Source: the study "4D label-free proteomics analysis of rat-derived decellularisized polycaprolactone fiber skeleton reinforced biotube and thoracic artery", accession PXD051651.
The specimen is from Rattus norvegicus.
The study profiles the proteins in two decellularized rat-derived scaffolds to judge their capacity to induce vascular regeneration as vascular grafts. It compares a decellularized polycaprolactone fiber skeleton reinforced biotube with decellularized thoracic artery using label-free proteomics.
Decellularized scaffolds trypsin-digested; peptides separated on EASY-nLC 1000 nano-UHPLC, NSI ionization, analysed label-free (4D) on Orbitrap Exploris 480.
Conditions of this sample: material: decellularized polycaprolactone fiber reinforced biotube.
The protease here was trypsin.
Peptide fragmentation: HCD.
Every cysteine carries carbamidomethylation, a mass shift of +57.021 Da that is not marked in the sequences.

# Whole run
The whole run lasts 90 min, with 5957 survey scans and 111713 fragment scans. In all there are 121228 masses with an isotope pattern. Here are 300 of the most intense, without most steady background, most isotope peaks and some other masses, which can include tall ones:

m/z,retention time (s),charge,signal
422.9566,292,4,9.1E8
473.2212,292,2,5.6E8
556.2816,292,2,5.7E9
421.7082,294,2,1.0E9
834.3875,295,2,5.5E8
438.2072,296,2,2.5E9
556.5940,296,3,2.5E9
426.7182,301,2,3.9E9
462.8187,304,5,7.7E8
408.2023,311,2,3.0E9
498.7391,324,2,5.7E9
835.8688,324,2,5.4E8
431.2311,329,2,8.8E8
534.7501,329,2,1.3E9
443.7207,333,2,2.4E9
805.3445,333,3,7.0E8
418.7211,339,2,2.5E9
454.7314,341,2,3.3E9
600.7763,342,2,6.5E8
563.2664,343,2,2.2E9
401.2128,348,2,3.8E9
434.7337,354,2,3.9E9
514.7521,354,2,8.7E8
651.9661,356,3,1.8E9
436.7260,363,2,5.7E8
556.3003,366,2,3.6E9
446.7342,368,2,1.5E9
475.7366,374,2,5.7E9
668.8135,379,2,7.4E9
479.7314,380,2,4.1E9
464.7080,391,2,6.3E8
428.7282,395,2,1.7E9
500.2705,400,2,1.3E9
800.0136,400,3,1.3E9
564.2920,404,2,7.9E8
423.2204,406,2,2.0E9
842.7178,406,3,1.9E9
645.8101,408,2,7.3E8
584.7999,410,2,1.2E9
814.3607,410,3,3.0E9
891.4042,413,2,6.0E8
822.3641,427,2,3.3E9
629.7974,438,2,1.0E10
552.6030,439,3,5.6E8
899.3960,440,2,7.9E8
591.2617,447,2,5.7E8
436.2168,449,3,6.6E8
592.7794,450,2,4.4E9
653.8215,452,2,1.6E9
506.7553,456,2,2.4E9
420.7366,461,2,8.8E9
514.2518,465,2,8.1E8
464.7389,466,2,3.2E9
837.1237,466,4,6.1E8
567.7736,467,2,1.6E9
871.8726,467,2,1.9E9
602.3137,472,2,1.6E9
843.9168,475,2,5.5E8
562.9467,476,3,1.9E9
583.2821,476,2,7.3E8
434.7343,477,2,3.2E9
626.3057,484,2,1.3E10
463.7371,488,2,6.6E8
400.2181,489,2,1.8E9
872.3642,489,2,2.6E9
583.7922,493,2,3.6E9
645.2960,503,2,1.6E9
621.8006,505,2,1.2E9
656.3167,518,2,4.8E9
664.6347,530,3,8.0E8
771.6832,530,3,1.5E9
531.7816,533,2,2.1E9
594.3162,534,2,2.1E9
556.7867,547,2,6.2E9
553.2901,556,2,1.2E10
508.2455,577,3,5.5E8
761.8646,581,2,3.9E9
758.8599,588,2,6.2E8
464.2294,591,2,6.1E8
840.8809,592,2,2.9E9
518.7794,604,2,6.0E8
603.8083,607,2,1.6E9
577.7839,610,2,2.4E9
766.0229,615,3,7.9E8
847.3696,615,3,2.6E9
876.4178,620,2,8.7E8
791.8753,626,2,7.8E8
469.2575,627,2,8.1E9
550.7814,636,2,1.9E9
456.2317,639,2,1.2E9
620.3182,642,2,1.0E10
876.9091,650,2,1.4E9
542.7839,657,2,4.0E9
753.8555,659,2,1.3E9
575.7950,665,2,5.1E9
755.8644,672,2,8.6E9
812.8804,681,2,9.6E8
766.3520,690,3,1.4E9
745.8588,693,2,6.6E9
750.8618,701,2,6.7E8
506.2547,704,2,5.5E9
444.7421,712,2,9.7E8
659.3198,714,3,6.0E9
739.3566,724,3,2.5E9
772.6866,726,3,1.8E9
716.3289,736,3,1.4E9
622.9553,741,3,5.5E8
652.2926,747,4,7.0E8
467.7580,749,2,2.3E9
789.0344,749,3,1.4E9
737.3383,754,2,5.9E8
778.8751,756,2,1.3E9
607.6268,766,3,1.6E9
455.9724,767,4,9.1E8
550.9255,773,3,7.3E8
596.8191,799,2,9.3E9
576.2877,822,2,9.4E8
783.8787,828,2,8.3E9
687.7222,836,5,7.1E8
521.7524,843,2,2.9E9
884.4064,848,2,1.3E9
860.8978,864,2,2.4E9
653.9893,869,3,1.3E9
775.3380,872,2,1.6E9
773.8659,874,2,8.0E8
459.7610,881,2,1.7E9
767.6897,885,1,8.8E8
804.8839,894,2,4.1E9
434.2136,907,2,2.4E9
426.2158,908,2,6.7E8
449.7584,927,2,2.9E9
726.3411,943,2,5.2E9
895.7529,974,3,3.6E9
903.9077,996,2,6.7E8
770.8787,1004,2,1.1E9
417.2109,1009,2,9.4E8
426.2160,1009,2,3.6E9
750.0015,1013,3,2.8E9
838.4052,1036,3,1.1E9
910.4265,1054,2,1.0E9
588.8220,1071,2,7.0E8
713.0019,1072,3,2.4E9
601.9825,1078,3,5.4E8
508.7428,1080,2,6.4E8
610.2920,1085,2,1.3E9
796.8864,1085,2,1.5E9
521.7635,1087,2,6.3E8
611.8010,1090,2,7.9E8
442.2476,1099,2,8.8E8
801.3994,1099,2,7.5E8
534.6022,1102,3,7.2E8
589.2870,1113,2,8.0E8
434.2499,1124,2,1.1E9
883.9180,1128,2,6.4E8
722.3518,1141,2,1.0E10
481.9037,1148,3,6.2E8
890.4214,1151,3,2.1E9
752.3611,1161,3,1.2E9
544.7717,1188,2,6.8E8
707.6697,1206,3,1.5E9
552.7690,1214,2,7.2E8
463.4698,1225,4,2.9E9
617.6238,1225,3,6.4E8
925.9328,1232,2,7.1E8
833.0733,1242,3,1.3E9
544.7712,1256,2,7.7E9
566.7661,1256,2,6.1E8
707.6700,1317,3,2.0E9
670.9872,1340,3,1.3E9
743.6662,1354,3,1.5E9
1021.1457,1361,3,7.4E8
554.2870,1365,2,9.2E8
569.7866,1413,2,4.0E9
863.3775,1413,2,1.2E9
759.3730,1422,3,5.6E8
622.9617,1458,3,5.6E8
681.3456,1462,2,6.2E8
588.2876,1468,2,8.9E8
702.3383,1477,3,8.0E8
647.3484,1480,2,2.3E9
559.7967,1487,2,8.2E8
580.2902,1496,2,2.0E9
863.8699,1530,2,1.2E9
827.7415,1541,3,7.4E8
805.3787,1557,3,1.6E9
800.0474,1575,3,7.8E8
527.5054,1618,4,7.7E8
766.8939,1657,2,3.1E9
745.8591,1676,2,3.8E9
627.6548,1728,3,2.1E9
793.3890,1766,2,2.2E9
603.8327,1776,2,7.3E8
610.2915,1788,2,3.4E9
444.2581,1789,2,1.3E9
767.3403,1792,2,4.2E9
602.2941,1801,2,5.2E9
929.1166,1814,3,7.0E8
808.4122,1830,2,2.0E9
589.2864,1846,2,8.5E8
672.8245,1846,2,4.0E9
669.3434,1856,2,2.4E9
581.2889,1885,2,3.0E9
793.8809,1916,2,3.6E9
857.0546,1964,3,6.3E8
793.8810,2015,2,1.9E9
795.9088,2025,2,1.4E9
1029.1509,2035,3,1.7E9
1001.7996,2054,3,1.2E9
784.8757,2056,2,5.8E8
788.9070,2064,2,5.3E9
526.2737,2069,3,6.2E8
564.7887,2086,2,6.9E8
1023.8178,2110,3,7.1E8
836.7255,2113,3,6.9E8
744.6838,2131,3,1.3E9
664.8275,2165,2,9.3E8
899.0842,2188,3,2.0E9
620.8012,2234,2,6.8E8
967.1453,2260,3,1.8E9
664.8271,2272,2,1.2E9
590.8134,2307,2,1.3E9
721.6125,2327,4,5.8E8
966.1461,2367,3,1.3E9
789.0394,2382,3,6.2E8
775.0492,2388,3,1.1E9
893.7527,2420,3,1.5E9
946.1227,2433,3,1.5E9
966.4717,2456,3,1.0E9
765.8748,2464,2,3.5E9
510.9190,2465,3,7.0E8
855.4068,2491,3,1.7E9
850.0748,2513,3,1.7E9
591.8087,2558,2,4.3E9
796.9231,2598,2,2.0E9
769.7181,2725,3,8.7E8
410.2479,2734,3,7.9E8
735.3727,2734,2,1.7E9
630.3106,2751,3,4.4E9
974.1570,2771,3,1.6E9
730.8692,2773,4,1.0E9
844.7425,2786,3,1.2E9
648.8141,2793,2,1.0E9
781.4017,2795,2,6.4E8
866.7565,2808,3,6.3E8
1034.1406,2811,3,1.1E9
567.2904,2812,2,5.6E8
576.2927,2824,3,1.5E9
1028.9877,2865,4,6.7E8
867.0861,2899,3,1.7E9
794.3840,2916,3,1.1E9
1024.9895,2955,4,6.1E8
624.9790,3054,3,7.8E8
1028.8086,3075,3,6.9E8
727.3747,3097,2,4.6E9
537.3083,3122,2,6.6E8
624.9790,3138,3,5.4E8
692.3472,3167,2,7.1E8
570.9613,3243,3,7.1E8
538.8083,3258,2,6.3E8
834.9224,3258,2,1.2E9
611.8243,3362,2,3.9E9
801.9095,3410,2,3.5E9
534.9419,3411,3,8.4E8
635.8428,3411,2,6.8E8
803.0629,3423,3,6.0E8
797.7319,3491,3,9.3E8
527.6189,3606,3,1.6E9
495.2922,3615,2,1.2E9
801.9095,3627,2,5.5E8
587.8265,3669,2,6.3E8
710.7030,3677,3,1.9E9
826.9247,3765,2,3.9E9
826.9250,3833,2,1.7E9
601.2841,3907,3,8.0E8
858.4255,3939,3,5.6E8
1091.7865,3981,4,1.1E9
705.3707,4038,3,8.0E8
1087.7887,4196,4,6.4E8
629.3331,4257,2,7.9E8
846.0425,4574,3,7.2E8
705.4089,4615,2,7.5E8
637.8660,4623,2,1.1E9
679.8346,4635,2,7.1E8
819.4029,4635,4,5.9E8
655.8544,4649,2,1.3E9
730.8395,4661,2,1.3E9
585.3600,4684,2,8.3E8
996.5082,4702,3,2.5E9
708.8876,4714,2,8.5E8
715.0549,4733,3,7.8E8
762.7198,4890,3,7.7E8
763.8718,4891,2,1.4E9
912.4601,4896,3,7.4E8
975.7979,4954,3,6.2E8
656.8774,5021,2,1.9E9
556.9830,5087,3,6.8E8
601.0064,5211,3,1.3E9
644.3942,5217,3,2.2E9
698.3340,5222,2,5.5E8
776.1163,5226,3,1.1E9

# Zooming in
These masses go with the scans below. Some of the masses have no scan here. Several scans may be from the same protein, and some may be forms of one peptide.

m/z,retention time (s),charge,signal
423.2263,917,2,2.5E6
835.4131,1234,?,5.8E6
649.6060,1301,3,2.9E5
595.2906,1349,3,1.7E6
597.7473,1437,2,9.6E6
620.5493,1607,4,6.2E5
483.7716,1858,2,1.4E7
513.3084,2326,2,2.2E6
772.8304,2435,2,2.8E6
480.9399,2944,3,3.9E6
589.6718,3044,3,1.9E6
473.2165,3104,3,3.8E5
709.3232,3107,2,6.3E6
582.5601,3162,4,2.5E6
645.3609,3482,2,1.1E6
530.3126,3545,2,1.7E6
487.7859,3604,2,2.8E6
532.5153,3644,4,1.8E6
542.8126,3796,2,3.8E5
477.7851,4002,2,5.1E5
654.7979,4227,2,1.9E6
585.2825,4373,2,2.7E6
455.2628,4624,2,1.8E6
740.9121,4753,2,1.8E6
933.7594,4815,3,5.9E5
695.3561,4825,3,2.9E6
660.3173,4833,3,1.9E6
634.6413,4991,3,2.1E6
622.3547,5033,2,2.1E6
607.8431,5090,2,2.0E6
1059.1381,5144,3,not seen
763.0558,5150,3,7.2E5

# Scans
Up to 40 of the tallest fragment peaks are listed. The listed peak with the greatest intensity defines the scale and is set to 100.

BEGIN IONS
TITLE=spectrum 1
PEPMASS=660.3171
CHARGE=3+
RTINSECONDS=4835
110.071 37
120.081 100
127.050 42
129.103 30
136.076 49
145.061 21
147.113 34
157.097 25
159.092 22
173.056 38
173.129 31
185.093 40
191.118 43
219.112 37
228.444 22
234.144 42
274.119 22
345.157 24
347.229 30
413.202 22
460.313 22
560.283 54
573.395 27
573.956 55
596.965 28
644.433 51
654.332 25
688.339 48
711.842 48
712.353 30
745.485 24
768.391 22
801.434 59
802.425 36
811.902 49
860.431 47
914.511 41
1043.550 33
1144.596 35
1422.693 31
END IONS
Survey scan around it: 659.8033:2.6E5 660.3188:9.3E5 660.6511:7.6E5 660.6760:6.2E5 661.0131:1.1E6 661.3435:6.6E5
Peak labels:
- 147.11: y1
- 560.28: y4
- 688.34: y5
- 801.43: y6
- 914.51: y7
- 1043.55: y8
- 1144.60: y9
- 654.33: y10++
- 1422.69: y11
- 711.84: y11++
- 768.39: y12++
- 811.90: y13++
- 860.43: y14++
- 573.96: y14+++
- 173.06: b2
- 129.10: y1-H2O
- 145.06: a2
- 157.10: SP-CO internal
- 185.09: SP internal
- 413.20: PSID internal
- 110.07: imm(H)
- 120.08: imm(F)
- 136.08: imm(Y)
Rank 1: GDSPSIDYTELLQHFEK - 99%
Source protein: Protein VAC14 homolog (Vac14, Q80W92)

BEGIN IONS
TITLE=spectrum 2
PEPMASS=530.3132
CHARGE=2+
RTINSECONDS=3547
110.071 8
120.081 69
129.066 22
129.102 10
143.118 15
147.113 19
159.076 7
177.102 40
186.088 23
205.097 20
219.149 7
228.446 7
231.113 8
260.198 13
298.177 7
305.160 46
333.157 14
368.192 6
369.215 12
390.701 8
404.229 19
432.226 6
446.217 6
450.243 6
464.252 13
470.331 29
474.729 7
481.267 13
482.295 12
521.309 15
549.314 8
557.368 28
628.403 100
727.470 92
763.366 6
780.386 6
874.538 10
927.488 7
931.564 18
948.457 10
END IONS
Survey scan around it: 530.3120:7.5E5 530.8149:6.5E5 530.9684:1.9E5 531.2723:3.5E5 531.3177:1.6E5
Peak labels:
- 147.11: y1
- 260.20: y2
- 470.33: y4
- 557.37: y5
- 628.40: y6
- 727.47: y7
- 874.54: y8
- 931.56: y9
- 129.07: b2
- 186.09: b3
- 333.16: b4
- 432.23: b5
- 129.10: y1-H2O
- 305.16: a4
- 404.23: a5
- 521.31: precursor-H2O++
- 159.08: AS internal
- 177.10: GF-CO internal
- 205.10: GF internal
- 298.18: SPL internal
- 369.22: ASPL internal
- 120.08: imm(F)
Rank 1: GAGFVASPLLK - 99%
Source protein: Arylsulfatase B (Arsb, P50430)

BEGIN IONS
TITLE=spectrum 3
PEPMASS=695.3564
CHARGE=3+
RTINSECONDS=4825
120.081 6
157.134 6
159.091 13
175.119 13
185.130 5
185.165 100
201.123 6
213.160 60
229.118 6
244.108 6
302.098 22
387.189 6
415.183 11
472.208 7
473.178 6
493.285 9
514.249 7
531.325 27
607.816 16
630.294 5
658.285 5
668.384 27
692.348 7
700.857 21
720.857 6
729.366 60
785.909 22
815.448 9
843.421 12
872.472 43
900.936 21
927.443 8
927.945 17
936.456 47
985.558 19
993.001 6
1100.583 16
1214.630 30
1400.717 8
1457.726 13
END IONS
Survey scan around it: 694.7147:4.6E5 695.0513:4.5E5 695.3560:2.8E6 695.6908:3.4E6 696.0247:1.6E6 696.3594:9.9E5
Peak labels:
- 175.12: y1
- 531.33: y5
- 668.38: y6
- 815.45: y7
- 872.47: y8
- 985.56: y9
- 493.29: y9++
- 1100.58: y10
- 1214.63: y11
- 607.82: y11++
- 1400.72: y12
- 700.86: y12++
- 1457.73: y13
- 729.37: y13++
- 785.91: y14++
- 843.42: y15++
- 900.94: y16++
- 936.46: y17++
- 993.00: y18++
- 213.16: b2
- 514.25: b5
- 692.35: y12-NH3++
- 720.86: y13-NH3++
- 927.44: y17-H2O++
- 927.95: y17-NH3++
- 185.17: a2
- 157.13: LA-CO internal
- 185.13: LA internal
- 201.12: DL-CO internal
- 229.12: DL internal
- 244.11: GW internal
- 302.10: ADD internal
- 415.18: LADD internal
- 473.18: GWND internal
- 120.08: imm(F)
- 159.09: imm(W)
Rank 1: VLADDLGWNDLGFHGSVIR - 99%
Source protein: Arylsulfatase B (Arsb, P50430)

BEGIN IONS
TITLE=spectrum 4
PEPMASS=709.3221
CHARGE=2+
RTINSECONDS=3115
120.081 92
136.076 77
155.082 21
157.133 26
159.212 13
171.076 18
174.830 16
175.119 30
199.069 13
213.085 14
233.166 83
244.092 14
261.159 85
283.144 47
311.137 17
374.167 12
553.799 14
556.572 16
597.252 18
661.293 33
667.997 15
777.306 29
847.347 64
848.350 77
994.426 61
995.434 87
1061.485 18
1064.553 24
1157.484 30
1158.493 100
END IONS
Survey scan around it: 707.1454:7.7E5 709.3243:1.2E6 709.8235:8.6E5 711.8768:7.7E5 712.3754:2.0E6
Peak labels:
- 175.12: y1
- 661.29: y5
- 847.35: y7
- 994.43: y8
- 1157.48: y9
- 261.16: b2
- 233.17: a2
- 244.09: EN internal
- 283.14: FY-CO internal
- 311.14: FY internal
- 120.08: imm(F)
- 136.08: imm(Y)
Rank 1: LFYFADENNER - 99%
Source protein: Translocation associated membrane protein 2 (Tram2, A0ABK0LU55)

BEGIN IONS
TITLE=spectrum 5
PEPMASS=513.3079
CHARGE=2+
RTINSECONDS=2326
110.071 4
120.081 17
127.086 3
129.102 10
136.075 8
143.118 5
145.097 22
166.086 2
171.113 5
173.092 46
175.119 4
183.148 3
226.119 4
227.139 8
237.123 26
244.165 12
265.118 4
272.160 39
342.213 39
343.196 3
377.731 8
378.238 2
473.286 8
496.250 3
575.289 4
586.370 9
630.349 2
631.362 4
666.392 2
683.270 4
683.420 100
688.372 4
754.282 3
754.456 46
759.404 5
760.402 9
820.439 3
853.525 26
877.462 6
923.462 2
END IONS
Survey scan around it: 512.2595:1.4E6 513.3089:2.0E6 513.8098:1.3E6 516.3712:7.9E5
Peak labels:
- 175.12: y1
- 473.29: y4
- 586.37: y5
- 683.42: y6
- 342.21: y6++
- 754.46: y7
- 377.73: y7++
- 853.53: y8
- 173.09: b2
- 272.16: b3
- 343.20: b4
- 666.39: y6-NH3
- 145.10: a2
- 244.17: a3
- 143.12: AV-CO internal
- 171.11: AV internal
Rank 1: TAVAPLGQLR - 99%
Source protein: Transmembrane protein with metallophosphoesterase domain (Tmppe, A0A8I6A1H4)

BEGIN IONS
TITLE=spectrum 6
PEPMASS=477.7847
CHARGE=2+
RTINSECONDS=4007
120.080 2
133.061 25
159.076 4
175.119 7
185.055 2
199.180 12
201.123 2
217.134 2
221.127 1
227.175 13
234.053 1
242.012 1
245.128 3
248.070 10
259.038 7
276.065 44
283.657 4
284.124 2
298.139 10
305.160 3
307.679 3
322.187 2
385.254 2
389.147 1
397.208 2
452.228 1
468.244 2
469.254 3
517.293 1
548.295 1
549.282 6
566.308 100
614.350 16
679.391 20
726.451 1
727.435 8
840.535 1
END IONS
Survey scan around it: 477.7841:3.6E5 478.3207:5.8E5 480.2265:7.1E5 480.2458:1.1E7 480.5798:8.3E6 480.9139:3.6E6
Peak labels: nothing assigned
Rank 1: unidentified

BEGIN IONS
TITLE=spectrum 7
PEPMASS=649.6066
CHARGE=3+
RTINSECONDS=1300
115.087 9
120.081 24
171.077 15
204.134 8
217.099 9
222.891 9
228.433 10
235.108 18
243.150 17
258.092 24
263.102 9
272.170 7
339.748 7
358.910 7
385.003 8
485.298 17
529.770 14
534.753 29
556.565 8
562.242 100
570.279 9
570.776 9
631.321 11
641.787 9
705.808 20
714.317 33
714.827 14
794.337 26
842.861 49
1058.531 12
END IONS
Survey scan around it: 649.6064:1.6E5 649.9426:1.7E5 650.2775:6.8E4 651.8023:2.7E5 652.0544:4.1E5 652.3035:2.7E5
Peak labels:
- 272.17: y2
- 485.30: y4
- 243.15: y4++
- 534.75: y9++
- 570.28: y10++
- 714.32: y12++
- 794.34: y13++
- 842.86: y14++
- 562.24: y14+++
- 263.10: b2
- 641.79: y11-NH3++
- 705.81: y12-NH3++
- 235.11: a2
- 258.09: PC internal
- 120.08: imm(F)
- 570.78: y10++ iso1
Rank 1: FDPCQCAPCPNN(deam)GRPR - 90%
Source protein: Complement component C6 (C6, Q811M5)

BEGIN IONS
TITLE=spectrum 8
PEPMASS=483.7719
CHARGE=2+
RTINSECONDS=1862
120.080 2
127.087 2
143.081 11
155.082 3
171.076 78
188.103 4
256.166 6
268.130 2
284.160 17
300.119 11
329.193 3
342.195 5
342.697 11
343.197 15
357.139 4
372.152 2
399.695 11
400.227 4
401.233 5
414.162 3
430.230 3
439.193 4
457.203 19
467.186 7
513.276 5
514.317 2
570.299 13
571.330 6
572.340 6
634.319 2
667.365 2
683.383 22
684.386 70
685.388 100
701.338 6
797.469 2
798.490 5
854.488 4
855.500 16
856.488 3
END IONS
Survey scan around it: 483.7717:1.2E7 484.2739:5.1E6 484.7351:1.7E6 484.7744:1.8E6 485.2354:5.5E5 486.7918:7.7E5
Peak labels: nothing assigned
Rank 1: unassigned

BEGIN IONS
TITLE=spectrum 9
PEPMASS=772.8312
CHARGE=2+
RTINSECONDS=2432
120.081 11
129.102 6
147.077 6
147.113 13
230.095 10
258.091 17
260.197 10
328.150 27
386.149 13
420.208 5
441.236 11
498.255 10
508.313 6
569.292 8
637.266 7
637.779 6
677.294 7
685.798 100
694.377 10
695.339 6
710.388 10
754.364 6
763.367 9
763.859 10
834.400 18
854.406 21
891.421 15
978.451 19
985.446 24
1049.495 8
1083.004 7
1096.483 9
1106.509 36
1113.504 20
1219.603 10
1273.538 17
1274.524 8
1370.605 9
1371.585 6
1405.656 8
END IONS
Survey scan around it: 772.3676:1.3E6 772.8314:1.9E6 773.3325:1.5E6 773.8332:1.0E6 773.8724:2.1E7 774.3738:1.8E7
Peak labels:
- 147.11: y1
- 260.20: y2
- 508.31: y4
- 694.38: y6
- 854.41: y7
- 985.45: y8
- 1113.50: y9
- 1273.54: y10
- 637.27: y10++
- 685.80: y11++
- 129.10: y1-H2O
- 1096.48: y9-NH3
- 147.08: a2
- 230.10: PC-CO internal
- 258.09: PC internal
- 386.15: PCQ internal
- 120.08: imm(F)
Rank 1: SSPCQMCGETFLK - 99%
Source protein: Tetraspanin-31 (Tspan31, Q5U1V9)

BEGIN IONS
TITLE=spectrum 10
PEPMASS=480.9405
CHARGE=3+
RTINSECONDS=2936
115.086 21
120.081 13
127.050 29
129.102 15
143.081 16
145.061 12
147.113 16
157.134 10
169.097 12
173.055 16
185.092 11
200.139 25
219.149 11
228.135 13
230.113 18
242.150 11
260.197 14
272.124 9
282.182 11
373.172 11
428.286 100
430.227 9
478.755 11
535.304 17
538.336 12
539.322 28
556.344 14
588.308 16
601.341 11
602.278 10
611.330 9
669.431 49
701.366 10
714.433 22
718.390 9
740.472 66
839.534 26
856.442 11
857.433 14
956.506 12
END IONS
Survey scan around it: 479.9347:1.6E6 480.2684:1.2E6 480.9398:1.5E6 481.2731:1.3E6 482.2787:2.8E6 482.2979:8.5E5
Peak labels:
- 147.11: y1
- 260.20: y2
- 428.29: y4
- 556.34: y5
- 669.43: y6
- 740.47: y7
- 839.53: y8
- 173.06: b2
- 272.12: b3
- 373.17: b4
- 602.28: b6
- 129.10: y1-H2O
- 539.32: y5-NH3
- 145.06: a2
- 169.10: PA internal
- 200.14: QV-CO internal
- 228.14: QV internal
- 230.11: TQ internal
- 242.15: LQ internal
- 282.18: PAL internal
- 430.23: VTTQ internal
Rank 1: GDVTTQVALQPALK - 99%
Source protein: Superoxide dismutase [Mn], mitochondrial (Sod2, P07895)

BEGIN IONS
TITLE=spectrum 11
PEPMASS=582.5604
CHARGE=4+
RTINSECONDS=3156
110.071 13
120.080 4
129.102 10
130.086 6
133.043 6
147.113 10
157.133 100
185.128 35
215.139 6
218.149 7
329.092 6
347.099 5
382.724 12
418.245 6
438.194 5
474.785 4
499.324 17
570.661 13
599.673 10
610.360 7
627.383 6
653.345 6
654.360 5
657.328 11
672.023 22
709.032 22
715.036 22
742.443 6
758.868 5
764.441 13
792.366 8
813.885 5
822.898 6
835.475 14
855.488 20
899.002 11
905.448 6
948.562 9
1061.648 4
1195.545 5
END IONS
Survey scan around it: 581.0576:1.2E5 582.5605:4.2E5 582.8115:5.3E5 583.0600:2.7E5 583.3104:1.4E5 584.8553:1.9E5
Peak labels:
- 147.11: y1
- 218.15: y2
- 499.32: y5
- 627.38: y6
- 764.44: y7
- 382.72: y7++
- 835.48: y8
- 418.25: y8++
- 948.56: y9
- 474.79: y9++
- 1061.65: y10
- 742.44: y14++
- 855.49: y16++
- 570.66: y16+++
- 899.00: y17++
- 599.67: y17+++
- 672.02: y19+++
- 715.04: y20+++
- 185.13: b2
- 129.10: y1-H2O
- 130.09: y1-NH3
- 610.36: y6-NH3
- 157.13: a2
- 215.14: TI internal
- 329.09: EGC-H2O internal
- 347.10: EGC internal
- 110.07: imm(H)
- 133.04: imm(C(cam))
Rank 1: ALEGCSPEHATILLAHQPLAAK - 99%
Source protein: Transmembrane protein with metallophosphoesterase domain (Tmppe, A0A8I6A1H4)

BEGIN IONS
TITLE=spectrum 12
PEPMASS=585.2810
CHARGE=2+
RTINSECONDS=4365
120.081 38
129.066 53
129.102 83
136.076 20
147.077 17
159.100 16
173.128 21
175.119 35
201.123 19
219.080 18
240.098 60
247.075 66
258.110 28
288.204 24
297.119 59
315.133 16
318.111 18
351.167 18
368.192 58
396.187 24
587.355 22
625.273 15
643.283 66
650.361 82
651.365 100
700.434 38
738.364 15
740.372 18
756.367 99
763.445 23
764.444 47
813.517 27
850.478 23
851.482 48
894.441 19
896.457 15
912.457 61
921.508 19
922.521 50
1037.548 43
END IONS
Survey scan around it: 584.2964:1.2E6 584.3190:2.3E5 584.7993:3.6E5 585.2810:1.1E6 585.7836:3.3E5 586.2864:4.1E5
Peak labels: nothing assigned
Rank 1: unknown

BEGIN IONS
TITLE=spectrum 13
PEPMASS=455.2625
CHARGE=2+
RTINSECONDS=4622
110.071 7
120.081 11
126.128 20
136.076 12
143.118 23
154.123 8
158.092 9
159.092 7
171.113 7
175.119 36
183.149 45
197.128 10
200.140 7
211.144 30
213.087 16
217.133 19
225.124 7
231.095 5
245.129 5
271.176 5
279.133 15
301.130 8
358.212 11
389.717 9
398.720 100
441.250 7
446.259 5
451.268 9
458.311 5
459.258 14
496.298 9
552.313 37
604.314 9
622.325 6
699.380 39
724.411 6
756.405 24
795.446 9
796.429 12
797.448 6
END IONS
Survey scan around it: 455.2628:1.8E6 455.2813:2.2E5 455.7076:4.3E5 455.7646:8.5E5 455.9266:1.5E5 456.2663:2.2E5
Peak labels:
- 175.12: y1
- 451.27: y3
- 552.31: y4
- 699.38: y5
- 211.14: b2
- 358.21: b3
- 459.26: b4
- 622.33: b5
- 158.09: y1-NH3
- 271.18: y2-NH3
- 795.45: y6-NH3
- 441.25: b4-H2O
- 604.31: b5-H2O
- 183.15: a2
- 446.26: precursor-H2O++
- 120.08: imm(F)
- 136.08: imm(Y)
Rank 1: PIFTYLR - 98%
Source protein: Protein VAC14 homolog (Vac14, Q80W92)

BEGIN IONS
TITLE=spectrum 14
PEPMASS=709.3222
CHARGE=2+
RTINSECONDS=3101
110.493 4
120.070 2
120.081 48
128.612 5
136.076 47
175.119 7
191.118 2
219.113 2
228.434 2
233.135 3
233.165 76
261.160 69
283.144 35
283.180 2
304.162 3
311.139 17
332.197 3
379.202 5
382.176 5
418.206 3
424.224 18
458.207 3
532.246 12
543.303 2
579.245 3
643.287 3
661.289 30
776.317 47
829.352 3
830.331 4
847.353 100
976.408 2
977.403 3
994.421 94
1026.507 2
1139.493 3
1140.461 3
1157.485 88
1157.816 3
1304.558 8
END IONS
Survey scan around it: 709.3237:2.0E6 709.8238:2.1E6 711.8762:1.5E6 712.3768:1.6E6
Same precursor as scan 4 and at about the same time. Shared peaks include that scan's b2, y1, y5, y7, y8 and y9.
Peak labels:
- 175.12: y1
- 304.16: y2
- 418.21: y3
- 532.25: y4
- 661.29: y5
- 776.32: y6
- 847.35: y7
- 994.42: y8
- 1157.49: y9
- 579.25: y9++
- 1304.56: y10
- 261.16: b2
- 424.22: b3
- 830.33: y7-NH3
- 976.41: y8-H2O
- 977.40: y8-NH3
- 1140.46: y9-NH3
- 233.17: a2
- 191.12: FA-CO internal
- 219.11: FA internal
- 283.14: FY-CO internal
- 311.14: FY internal
- 382.18: YFA internal
- 458.21: FYF internal
- 120.08: imm(F)
- 136.08: imm(Y)
Rank 1: LFYFADENNER - 99%
Source protein: Translocation associated membrane protein 2 (Tram2, A0ABK0LU55)

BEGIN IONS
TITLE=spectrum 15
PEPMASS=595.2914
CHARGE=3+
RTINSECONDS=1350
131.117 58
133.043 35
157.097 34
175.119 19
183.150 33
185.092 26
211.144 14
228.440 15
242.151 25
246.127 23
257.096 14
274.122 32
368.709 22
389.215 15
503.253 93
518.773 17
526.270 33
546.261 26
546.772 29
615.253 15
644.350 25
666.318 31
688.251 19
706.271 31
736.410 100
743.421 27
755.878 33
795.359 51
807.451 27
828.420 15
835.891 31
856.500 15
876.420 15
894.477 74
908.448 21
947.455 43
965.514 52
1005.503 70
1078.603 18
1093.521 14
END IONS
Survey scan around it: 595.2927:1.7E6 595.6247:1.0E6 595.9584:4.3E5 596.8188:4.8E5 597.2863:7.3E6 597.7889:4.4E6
Peak labels:
- 389.22: y3
- 526.27: y4
- 736.41: y6
- 368.71: y6++
- 807.45: y7
- 894.48: y8
- 965.51: y9
- 1078.60: y10
- 755.88: y15++
- 835.89: y16++
- 274.12: b2
- 706.27: b7
- 688.25: b7-H2O
- 246.13: a2
- 133.04: imm(C(cam))
Rank 1: ICGTGGCLASAPLHQNK - 99%
Source protein: SPRY domain-containing protein 7 (Spryd7, Q5M7T2)

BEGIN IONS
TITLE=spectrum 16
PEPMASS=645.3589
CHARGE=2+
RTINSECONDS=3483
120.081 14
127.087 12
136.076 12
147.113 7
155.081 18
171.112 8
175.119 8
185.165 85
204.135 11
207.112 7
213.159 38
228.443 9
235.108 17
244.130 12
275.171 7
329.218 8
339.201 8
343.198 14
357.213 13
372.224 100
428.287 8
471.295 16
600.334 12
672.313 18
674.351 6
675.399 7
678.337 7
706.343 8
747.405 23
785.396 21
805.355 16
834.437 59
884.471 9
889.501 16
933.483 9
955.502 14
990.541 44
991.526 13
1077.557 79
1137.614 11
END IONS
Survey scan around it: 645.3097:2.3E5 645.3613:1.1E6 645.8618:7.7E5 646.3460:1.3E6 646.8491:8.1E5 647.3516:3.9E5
Peak labels:
- 147.11: y1
- 204.14: y2
- 275.17: y3
- 372.22: y4
- 471.30: y5
- 600.33: y6
- 747.41: y7
- 834.44: y8
- 1077.56: y11
- 213.16: b2
- 357.21: b4
- 339.20: b4-H2O
- 185.17: a2
- 329.22: a4
- 207.11: SF-CO internal
- 235.11: SF internal
- 244.13: SGV internal
- 120.08: imm(F)
Rank 1: VLSGVSFEVPAGK - 99%
Source protein: Iron-sulfur clusters transporter ABCB7, mitochondrial (Abcb7, Q704E8)

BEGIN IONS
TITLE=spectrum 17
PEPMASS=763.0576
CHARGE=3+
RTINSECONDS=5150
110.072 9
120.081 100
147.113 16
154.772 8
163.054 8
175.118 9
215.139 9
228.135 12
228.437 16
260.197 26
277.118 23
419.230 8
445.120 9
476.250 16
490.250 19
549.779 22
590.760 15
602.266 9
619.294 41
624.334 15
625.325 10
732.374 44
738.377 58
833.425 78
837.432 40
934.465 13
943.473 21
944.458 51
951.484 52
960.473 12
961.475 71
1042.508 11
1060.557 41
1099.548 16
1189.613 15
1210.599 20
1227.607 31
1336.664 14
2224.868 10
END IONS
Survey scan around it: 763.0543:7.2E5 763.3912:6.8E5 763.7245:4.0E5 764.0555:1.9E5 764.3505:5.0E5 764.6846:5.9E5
Peak labels:
- 147.11: y1
- 260.20: y2
- 490.25: y4
- 619.29: y5
- 732.37: y6
- 833.43: y7
- 961.48: y8
- 1060.56: y9
- 1336.66: y11
- 624.33: b6
- 738.38: b7
- 951.48: b9
- 1227.61: b11
- 602.27: y5-NH3
- 943.47: y8-H2O
- 944.46: y8-NH3
- 934.47: b9-NH3
- 215.14: TI internal
- 228.14: NL internal
- 277.12: FE internal
- 120.08: imm(F)
Rank 1: VPANLENVNFEVQTIEDDLK - 85% / none of these - 15%
Source protein: Complement component C6 (C6, Q811M5)

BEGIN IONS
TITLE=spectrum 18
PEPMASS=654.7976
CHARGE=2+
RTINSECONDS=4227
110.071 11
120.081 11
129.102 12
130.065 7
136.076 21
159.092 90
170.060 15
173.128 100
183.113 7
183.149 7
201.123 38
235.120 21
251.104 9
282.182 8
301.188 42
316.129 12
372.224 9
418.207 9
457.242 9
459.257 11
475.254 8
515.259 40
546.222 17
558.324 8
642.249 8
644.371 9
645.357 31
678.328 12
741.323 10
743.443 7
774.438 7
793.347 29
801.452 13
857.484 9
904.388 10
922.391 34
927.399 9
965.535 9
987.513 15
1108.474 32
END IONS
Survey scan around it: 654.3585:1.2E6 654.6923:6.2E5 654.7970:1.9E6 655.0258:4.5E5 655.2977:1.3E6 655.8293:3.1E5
Peak labels:
- 418.21: y3
- 515.26: y4
- 678.33: y5
- 793.35: y6
- 922.39: y7
- 1108.47: y8
- 201.12: b2
- 904.39: y7-H2O
- 183.11: b2-H2O
- 173.13: a2
- 235.12: PH internal
- 316.13: WE internal
- 110.07: imm(H)
- 136.08: imm(Y)
- 159.09: imm(W)
Rank 1: SLWEDYPHVY - 99%
Source protein: Translocation associated membrane protein 2 (Tram2, A0ABK0LU55)

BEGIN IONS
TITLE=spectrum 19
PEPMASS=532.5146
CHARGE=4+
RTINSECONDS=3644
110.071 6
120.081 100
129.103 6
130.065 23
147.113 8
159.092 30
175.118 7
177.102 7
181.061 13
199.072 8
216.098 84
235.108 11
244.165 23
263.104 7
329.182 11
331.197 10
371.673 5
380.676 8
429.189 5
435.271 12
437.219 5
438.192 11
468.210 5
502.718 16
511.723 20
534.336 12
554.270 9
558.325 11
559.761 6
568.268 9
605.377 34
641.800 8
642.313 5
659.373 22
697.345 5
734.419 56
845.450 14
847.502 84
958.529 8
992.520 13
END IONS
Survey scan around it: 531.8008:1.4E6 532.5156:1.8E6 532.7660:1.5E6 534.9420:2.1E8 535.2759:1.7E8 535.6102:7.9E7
Peak labels:
- 147.11: y1
- 244.17: y2
- 331.20: y3
- 558.33: y5
- 659.37: y6
- 845.45: y7
- 992.52: y8
- 263.10: b2
- 468.21: b9++
- 511.72: b10++
- 568.27: b11++
- 641.80: b12++
- 129.10: y1-H2O
- 502.72: b10-H2O++
- 235.11: a2
- 216.10: TN internal
- 329.18: TNL internal
- 110.07: imm(H)
- 120.08: imm(F)
- 159.09: imm(W)
Rank 1: FN(deam)GGGHINHSIFWTNLSPK - 95%
Source protein: Superoxide dismutase [Mn], mitochondrial (Sod2, P07895)

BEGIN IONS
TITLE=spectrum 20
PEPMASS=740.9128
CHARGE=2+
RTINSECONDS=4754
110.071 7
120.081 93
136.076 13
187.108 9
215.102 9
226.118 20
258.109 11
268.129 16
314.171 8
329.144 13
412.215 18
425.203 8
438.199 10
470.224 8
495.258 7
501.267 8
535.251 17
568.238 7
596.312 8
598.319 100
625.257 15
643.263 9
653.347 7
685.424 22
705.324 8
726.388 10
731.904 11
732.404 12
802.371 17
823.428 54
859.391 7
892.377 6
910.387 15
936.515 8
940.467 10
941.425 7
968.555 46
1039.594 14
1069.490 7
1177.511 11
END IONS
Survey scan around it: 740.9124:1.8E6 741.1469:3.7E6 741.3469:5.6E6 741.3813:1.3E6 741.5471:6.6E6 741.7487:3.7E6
Peak labels:
- 685.42: y7
- 968.56: y9
- 1039.59: y10
- 258.11: b2
- 329.14: b3
- 187.11: y2-NH3
- 425.20: b4-NH3
- 495.26: b5-H2O
- 731.90: precursor-H2O++
- 732.40: precursor-NH3++
- 314.17: EAL internal
Rank 1: QEALAPWPITGLGK - 90%
Source protein: Transmembrane protein 245 (Tmem245, D3ZXD8)

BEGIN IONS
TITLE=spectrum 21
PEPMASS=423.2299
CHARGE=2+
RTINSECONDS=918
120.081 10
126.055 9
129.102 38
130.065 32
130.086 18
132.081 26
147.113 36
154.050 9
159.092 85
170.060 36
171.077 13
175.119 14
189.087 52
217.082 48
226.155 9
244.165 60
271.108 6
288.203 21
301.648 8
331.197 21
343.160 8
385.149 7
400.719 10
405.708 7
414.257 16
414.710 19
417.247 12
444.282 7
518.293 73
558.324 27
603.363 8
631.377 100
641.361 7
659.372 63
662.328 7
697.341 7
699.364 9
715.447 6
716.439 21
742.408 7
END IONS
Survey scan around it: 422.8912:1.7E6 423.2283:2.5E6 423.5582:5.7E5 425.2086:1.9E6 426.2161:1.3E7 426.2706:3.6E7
Against scan 19, the neutral mass is about 1281.58 Da lighter. Recurring here: that scan's y1, y2, y3, y5 and y6.
Peak labels:
- 147.11: y1
- 244.17: y2
- 331.20: y3
- 444.28: y4
- 558.32: y5
- 659.37: y6
- 129.10: y1-H2O
- 130.09: y1-NH3
- 226.16: y2-H2O
- 641.36: y6-H2O
- 385.15: b3-NH3
- 159.09: imm(W)
Rank 1: WTNLSPK - 99%
Source protein: Superoxide dismutase [Mn], mitochondrial (Sod2, P07895)

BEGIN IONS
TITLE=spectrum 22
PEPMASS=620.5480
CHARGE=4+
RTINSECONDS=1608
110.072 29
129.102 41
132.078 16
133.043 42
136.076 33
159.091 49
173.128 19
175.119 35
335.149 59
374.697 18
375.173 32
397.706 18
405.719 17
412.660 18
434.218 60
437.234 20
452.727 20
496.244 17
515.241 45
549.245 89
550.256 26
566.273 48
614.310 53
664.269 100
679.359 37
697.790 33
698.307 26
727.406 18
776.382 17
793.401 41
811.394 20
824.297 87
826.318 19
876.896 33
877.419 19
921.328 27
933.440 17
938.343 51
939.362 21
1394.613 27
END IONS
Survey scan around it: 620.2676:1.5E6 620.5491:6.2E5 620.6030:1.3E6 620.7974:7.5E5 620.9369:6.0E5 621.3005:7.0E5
Peak labels:
- 496.24: y4
- 1394.61: y11
- 697.79: y11++
- 811.39: y13++
- 876.90: y14++
- 933.44: y15++
- 515.24: b4
- 614.31: b5
- 727.41: b6
- 129.10: y1-H2O
- 110.07: imm(H)
- 133.04: imm(C(cam))
- 136.08: imm(Y)
Rank 1: RPTCVIMVKPHEDYQEAYDK - 90%
Source protein: H/ACA ribonucleoprotein complex subunit 2 (Nhp2, A6HE60)

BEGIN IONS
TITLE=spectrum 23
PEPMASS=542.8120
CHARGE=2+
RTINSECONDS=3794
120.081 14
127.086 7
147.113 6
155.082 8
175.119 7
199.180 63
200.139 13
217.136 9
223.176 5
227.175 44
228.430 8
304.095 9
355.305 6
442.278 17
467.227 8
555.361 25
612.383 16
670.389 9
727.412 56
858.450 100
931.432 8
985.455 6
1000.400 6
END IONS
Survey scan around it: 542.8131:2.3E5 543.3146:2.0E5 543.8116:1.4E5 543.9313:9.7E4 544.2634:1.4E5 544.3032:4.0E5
Peak labels:
- 175.12: y1
- 442.28: y4
- 555.36: y5
- 670.39: y6
- 727.41: y7
- 858.45: y8
- 227.18: b2
- 199.18: a2
- 304.10: MGD internal
Rank 1: LLMGDLAPVR - 99%
Source protein: ATP-binding cassette sub-family F member 3 (Abcf3, Q66H39)

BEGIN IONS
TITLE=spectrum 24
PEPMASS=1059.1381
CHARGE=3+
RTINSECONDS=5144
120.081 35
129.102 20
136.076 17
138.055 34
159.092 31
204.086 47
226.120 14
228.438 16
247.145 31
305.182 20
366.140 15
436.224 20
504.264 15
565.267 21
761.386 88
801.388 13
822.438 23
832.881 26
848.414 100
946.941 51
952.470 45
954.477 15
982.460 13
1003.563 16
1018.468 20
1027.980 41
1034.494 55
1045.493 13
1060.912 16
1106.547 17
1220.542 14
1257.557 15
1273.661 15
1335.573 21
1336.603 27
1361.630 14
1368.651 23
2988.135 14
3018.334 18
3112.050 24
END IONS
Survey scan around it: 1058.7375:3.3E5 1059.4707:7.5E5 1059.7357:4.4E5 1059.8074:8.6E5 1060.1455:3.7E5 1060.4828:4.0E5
Peak labels:
- 305.18: y3
- 436.22: y4
- 565.27: y5
- 761.39: y7
- 848.41: y8
- 1034.49: y9
- 1220.54: y11
- 1335.57: y12
- 1336.60: y25++
- 247.15: b2
- 504.26: b4
- 1368.65: b12
- 129.10: y1-H2O
- 120.08: imm(F)
- 136.08: imm(Y)
- 159.09: imm(W)
Rank 1: VFAWGMGTNYQLGTGQEDDAWSPVEMTGK - 90%
Source protein: Regulator of chromosome condensation 1 (Rcc1, A0A8I6AEW5)

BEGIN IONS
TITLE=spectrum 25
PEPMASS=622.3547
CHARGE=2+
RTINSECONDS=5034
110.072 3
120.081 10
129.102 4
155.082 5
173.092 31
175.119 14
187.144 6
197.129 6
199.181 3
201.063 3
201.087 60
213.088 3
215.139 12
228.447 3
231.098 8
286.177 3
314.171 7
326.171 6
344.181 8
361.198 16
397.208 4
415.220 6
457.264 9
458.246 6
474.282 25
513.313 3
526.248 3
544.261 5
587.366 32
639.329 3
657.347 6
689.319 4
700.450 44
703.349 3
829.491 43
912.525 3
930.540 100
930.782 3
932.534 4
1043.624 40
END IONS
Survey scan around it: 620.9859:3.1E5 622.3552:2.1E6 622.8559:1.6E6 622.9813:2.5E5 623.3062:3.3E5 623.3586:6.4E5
Peak labels:
- 175.12: y1
- 361.20: y2
- 474.28: y3
- 587.37: y4
- 700.45: y5
- 829.49: y6
- 930.54: y7
- 1043.62: y8
- 201.09: b2
- 314.17: b3
- 415.22: b4
- 544.26: b5
- 657.35: b6
- 912.53: y7-H2O
- 513.31: y8-H2O++
- 397.21: b4-H2O
- 526.25: b5-H2O
- 639.33: b6-H2O
- 173.09: a2
- 286.18: a3
- 187.14: IT-CO internal
- 197.13: IT-H2O internal
- 213.09: TE-H2O internal
- 215.14: IT internal
- 231.10: TE internal
- 326.17: EIT-H2O internal
- 344.18: EIT internal
- 457.26: ITEL internal
Rank 1: AEITELILWR - 99%
Source protein: Transmembrane protein with metallophosphoesterase domain (Tmppe, A0A8I6A1H4)

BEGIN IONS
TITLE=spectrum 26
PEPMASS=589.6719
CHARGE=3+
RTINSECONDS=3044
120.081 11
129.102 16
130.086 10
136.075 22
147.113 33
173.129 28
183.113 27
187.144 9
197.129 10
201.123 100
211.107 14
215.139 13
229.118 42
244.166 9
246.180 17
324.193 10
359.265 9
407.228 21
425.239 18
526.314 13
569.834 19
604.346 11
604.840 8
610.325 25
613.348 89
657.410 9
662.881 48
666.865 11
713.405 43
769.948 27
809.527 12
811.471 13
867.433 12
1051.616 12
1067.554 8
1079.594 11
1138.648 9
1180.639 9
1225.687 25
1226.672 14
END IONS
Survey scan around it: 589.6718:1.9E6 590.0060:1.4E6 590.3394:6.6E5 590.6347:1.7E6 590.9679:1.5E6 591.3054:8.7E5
Peak labels:
- 147.11: y1
- 246.18: y2
- 359.27: y3
- 809.53: y7
- 1051.62: y10
- 526.31: y10++
- 1138.65: y11
- 569.83: y11++
- 1225.69: y12
- 613.35: y12++
- 662.88: y13++
- 713.41: y14++
- 769.95: y15++
- 229.12: b2
- 129.10: y1-H2O
- 130.09: y1-NH3
- 604.35: y12-H2O++
- 604.84: y12-NH3++
- 211.11: b2-H2O
- 324.19: b3-H2O
- 425.24: b4-H2O
- 201.12: a2
- 187.14: LT-CO internal
- 197.13: LT-H2O internal
- 215.14: LT internal
Rank 1: EVLTVSSGGQHTVLLVK - 99%
Source protein: Regulator of chromosome condensation 1 (Rcc1, A0A8I6AEW5)

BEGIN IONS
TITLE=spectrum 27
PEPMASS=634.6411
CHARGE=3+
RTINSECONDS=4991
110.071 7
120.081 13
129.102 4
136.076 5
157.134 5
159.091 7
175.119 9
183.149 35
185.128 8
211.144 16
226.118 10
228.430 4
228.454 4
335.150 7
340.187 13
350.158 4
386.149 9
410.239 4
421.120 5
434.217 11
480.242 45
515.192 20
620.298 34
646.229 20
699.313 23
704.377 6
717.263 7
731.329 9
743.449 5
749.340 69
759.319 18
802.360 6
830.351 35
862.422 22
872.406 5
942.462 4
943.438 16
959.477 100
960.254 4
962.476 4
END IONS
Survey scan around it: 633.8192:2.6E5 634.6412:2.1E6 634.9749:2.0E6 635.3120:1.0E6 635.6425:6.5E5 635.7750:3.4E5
Peak labels:
- 175.12: y1
- 335.15: y2
- 434.22: y3
- 620.30: y4
- 749.34: y5
- 862.42: y6
- 959.48: y7
- 480.24: y7++
- 185.13: b2
- 410.24: b4
- 699.31: b6
- 830.35: b7
- 943.44: b8
- 731.33: y5-H2O
- 802.36: y12-NH3++
- 157.13: a2
- 183.15: IP-CO internal
- 211.14: IP internal
- 226.12: PQ internal
- 340.19: PIE internal
- 386.15: PQC internal
- 421.12: CEM internal
- 515.19: PQCE internal
- 646.23: PQCEM internal
- 759.32: PQCEMI internal
- 159.09: imm(W)
Rank 1: IAPQCEMIPIEWVCR - 99%
Source protein: Bifunctional phosphoribosylaminoimidazole carboxylase/phosphoribosylaminoimidazole succinocarboxamide synthetase (Paics, P51583)

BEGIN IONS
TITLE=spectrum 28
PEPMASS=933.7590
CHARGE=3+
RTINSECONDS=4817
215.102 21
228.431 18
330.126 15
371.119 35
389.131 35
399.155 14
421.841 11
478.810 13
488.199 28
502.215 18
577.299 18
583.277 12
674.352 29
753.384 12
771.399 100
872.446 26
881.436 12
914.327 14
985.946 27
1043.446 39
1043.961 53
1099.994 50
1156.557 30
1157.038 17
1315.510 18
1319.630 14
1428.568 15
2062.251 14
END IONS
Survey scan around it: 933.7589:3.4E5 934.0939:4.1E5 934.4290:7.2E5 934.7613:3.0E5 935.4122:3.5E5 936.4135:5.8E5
Peak labels:
- 577.30: y5
- 674.35: y6
- 771.40: y7
- 872.45: y8
- 1319.63: y11
- 985.95: y16++
- 1043.45: y17++
- 1099.99: y18++
- 1156.56: y19++
- 215.10: b2
- 330.13: b3
- 488.20: b5
- 753.38: y7-H2O
- 399.16: b4-H2O
- 583.28: b6-H2O
- 389.13: DDSA internal
Rank 1: VDDSAILDCQFSEFYHTPPPGFEK - 90%
Source protein: SPRY domain-containing protein 7 (Spryd7, Q5M7T2)

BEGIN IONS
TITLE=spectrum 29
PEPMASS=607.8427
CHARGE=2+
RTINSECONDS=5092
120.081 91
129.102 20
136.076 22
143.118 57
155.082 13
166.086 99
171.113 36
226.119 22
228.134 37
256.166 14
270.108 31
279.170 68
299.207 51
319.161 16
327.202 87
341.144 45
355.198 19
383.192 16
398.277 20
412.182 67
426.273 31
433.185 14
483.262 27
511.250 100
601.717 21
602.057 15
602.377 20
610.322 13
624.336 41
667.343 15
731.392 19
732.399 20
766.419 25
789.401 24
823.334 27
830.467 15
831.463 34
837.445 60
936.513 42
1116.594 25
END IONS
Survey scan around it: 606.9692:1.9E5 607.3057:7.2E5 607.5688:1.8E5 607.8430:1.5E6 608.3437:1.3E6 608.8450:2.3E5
Peak labels:
- 166.09: y1
- 279.17: y2
- 171.11: b2
- 228.13: b3
- 327.20: b4
- 426.27: b5
- 837.45: b9
- 936.51: b10
- 143.12: a2
- 299.21: a4
- 398.28: a5
- 226.12: PQ internal
- 256.17: VGV internal
- 341.14: PQD internal
- 412.18: PQDA internal
- 511.25: PQDAV internal
- 624.34: PQDAVL internal
- 120.08: imm(F)
Rank 1: AVGVVPQDAVLF - 99%
Source protein: Iron-sulfur clusters transporter ABCB7, mitochondrial (Abcb7, Q704E8)

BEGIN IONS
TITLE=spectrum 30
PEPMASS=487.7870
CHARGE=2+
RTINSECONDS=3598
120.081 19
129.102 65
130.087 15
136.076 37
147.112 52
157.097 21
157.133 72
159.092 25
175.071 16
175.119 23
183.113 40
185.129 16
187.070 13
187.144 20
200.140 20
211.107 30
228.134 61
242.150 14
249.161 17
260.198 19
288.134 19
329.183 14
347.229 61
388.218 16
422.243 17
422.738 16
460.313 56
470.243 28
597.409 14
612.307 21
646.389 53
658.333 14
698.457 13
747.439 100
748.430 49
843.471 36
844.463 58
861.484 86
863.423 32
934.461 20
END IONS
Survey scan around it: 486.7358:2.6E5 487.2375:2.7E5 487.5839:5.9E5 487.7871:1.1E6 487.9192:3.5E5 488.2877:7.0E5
Peak labels:
- 147.11: y1
- 260.20: y2
- 347.23: y3
- 460.31: y4
- 646.39: y5
- 747.44: y6
- 861.48: y7
- 228.13: b2
- 329.18: b3
- 129.10: y1-H2O
- 130.09: y1-NH3
- 843.47: y7-H2O
- 844.46: y7-NH3
- 422.24: y7-H2O++
- 211.11: b2-NH3
- 200.14: a2
- 288.13: TW internal
- 159.09: imm(W)
Rank 1: LNTWISLK - 99%
Source protein: Bifunctional phosphoribosylaminoimidazole carboxylase/phosphoribosylaminoimidazole succinocarboxamide synthetase (Paics, P51583)

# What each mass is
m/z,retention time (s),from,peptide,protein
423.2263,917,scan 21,WTNLSPK,Sod2
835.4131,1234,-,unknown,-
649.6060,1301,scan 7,FDPCQCAPCPNN(deam)GRPR,C6
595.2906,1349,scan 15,ICGTGGCLASAPLHQNK,Spryd7
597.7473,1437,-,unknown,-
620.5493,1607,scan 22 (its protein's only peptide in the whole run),RPTCVIMVKPHEDYQEAYDK,Nhp2 (rests on one peptide)
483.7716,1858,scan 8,unknown,-
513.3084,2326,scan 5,TAVAPLGQLR,Tmppe
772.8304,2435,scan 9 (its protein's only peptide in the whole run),SSPCQMCGETFLK,Tspan31 (rests on one peptide)
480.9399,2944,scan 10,GDVTTQVALQPALK,Sod2
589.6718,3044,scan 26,EVLTVSSGGQHTVLLVK,Rcc1
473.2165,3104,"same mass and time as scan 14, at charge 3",LFYFADENNER,Tram2
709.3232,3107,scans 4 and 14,LFYFADENNER,Tram2
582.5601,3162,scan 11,ALEGCSPEHATILLAHQPLAAK,Tmppe
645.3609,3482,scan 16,VLSGVSFEVPAGK,Abcb7
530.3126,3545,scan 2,GAGFVASPLLK,Arsb
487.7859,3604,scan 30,LNTWISLK,Paics
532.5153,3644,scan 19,FN(deam)GGGHINHSIFWTNLSPK,Sod2
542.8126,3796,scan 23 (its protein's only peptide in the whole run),LLMGDLAPVR,Abcf3 (rests on one peptide)
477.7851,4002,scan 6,unknown,-
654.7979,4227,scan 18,SLWEDYPHVY,Tram2
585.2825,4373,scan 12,unknown,-
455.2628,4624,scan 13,PIFTYLR,Vac14
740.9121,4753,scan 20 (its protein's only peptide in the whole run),QEALAPWPITGLGK,Tmem245 (rests on one peptide)
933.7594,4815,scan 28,VDDSAILDCQFSEFYHTPPPGFEK,Spryd7
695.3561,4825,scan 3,VLADDLGWNDLGFHGSVIR,Arsb
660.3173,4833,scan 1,GDSPSIDYTELLQHFEK,Vac14
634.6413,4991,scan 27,IAPQCEMIPIEWVCR,Paics
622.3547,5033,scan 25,AEITELILWR,Tmppe
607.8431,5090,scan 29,AVGVVPQDAVLF,Abcb7
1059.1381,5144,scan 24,VFAWGMGTNYQLGTGQEDDAWSPVEMTGK,Rcc1
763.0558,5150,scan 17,VPANLENVNFEVQTIEDDLK,C6

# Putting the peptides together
- Scans 1 and 13: 2 peptides of Protein VAC14 homolog (Vac14, Q80W92). These scans cover residues 676-682 and 742-758 of its 783 residues.
- Scans 2 and 3: 2 peptides of Arylsulfatase B (Arsb, P50430). These scans cover residues 45-63 and 323-333 of its 528 residues.
- Scans 4, 14 and 18: 2 peptides of Translocation associated membrane protein 2 (Tram2, A0ABK0LU55). These scans cover residues 146-155 and 260-270 of its 397 residues.
- Scans 5, 11 and 25: 3 peptides of Transmembrane protein with metallophosphoesterase domain (Tmppe, A0A8I6A1H4). These scans cover residues 257-266, 349-370 and 437-446 of its 448 residues.
- Scans 7 and 17: 2 peptides of Complement component C6 (C6, Q811M5). These scans cover residues 232-251 and 518-533 of its 934 residues.
- Scans 10, 19 and 21: 3 peptides of Superoxide dismutase [Mn], mitochondrial (Sod2, P07895). These scans cover residues 76-108 of its 222 residues.
- Scans 15 and 28: 2 peptides of SPRY domain-containing protein 7 (Spryd7, Q5M7T2). These scans cover residues 48-64 and 165-188 of its 196 residues.
- Scans 16 and 29: 2 peptides of Iron-sulfur clusters transporter ABCB7, mitochondrial (Abcb7, Q704E8). These scans cover residues 487-499 and 547-558 of its 752 residues.
- Scans 24 and 26: 2 peptides of Regulator of chromosome condensation 1 (Rcc1, A0A8I6AEW5). These scans cover residues 447-475 and 481-497 of its 502 residues.
- Scans 27 and 30: 2 peptides of Bifunctional phosphoribosylaminoimidazole carboxylase/phosphoribosylaminoimidazole succinocarboxamide synthetase (Paics, P51583). These scans cover residues 87-101 and 407-414 of its 425 residues.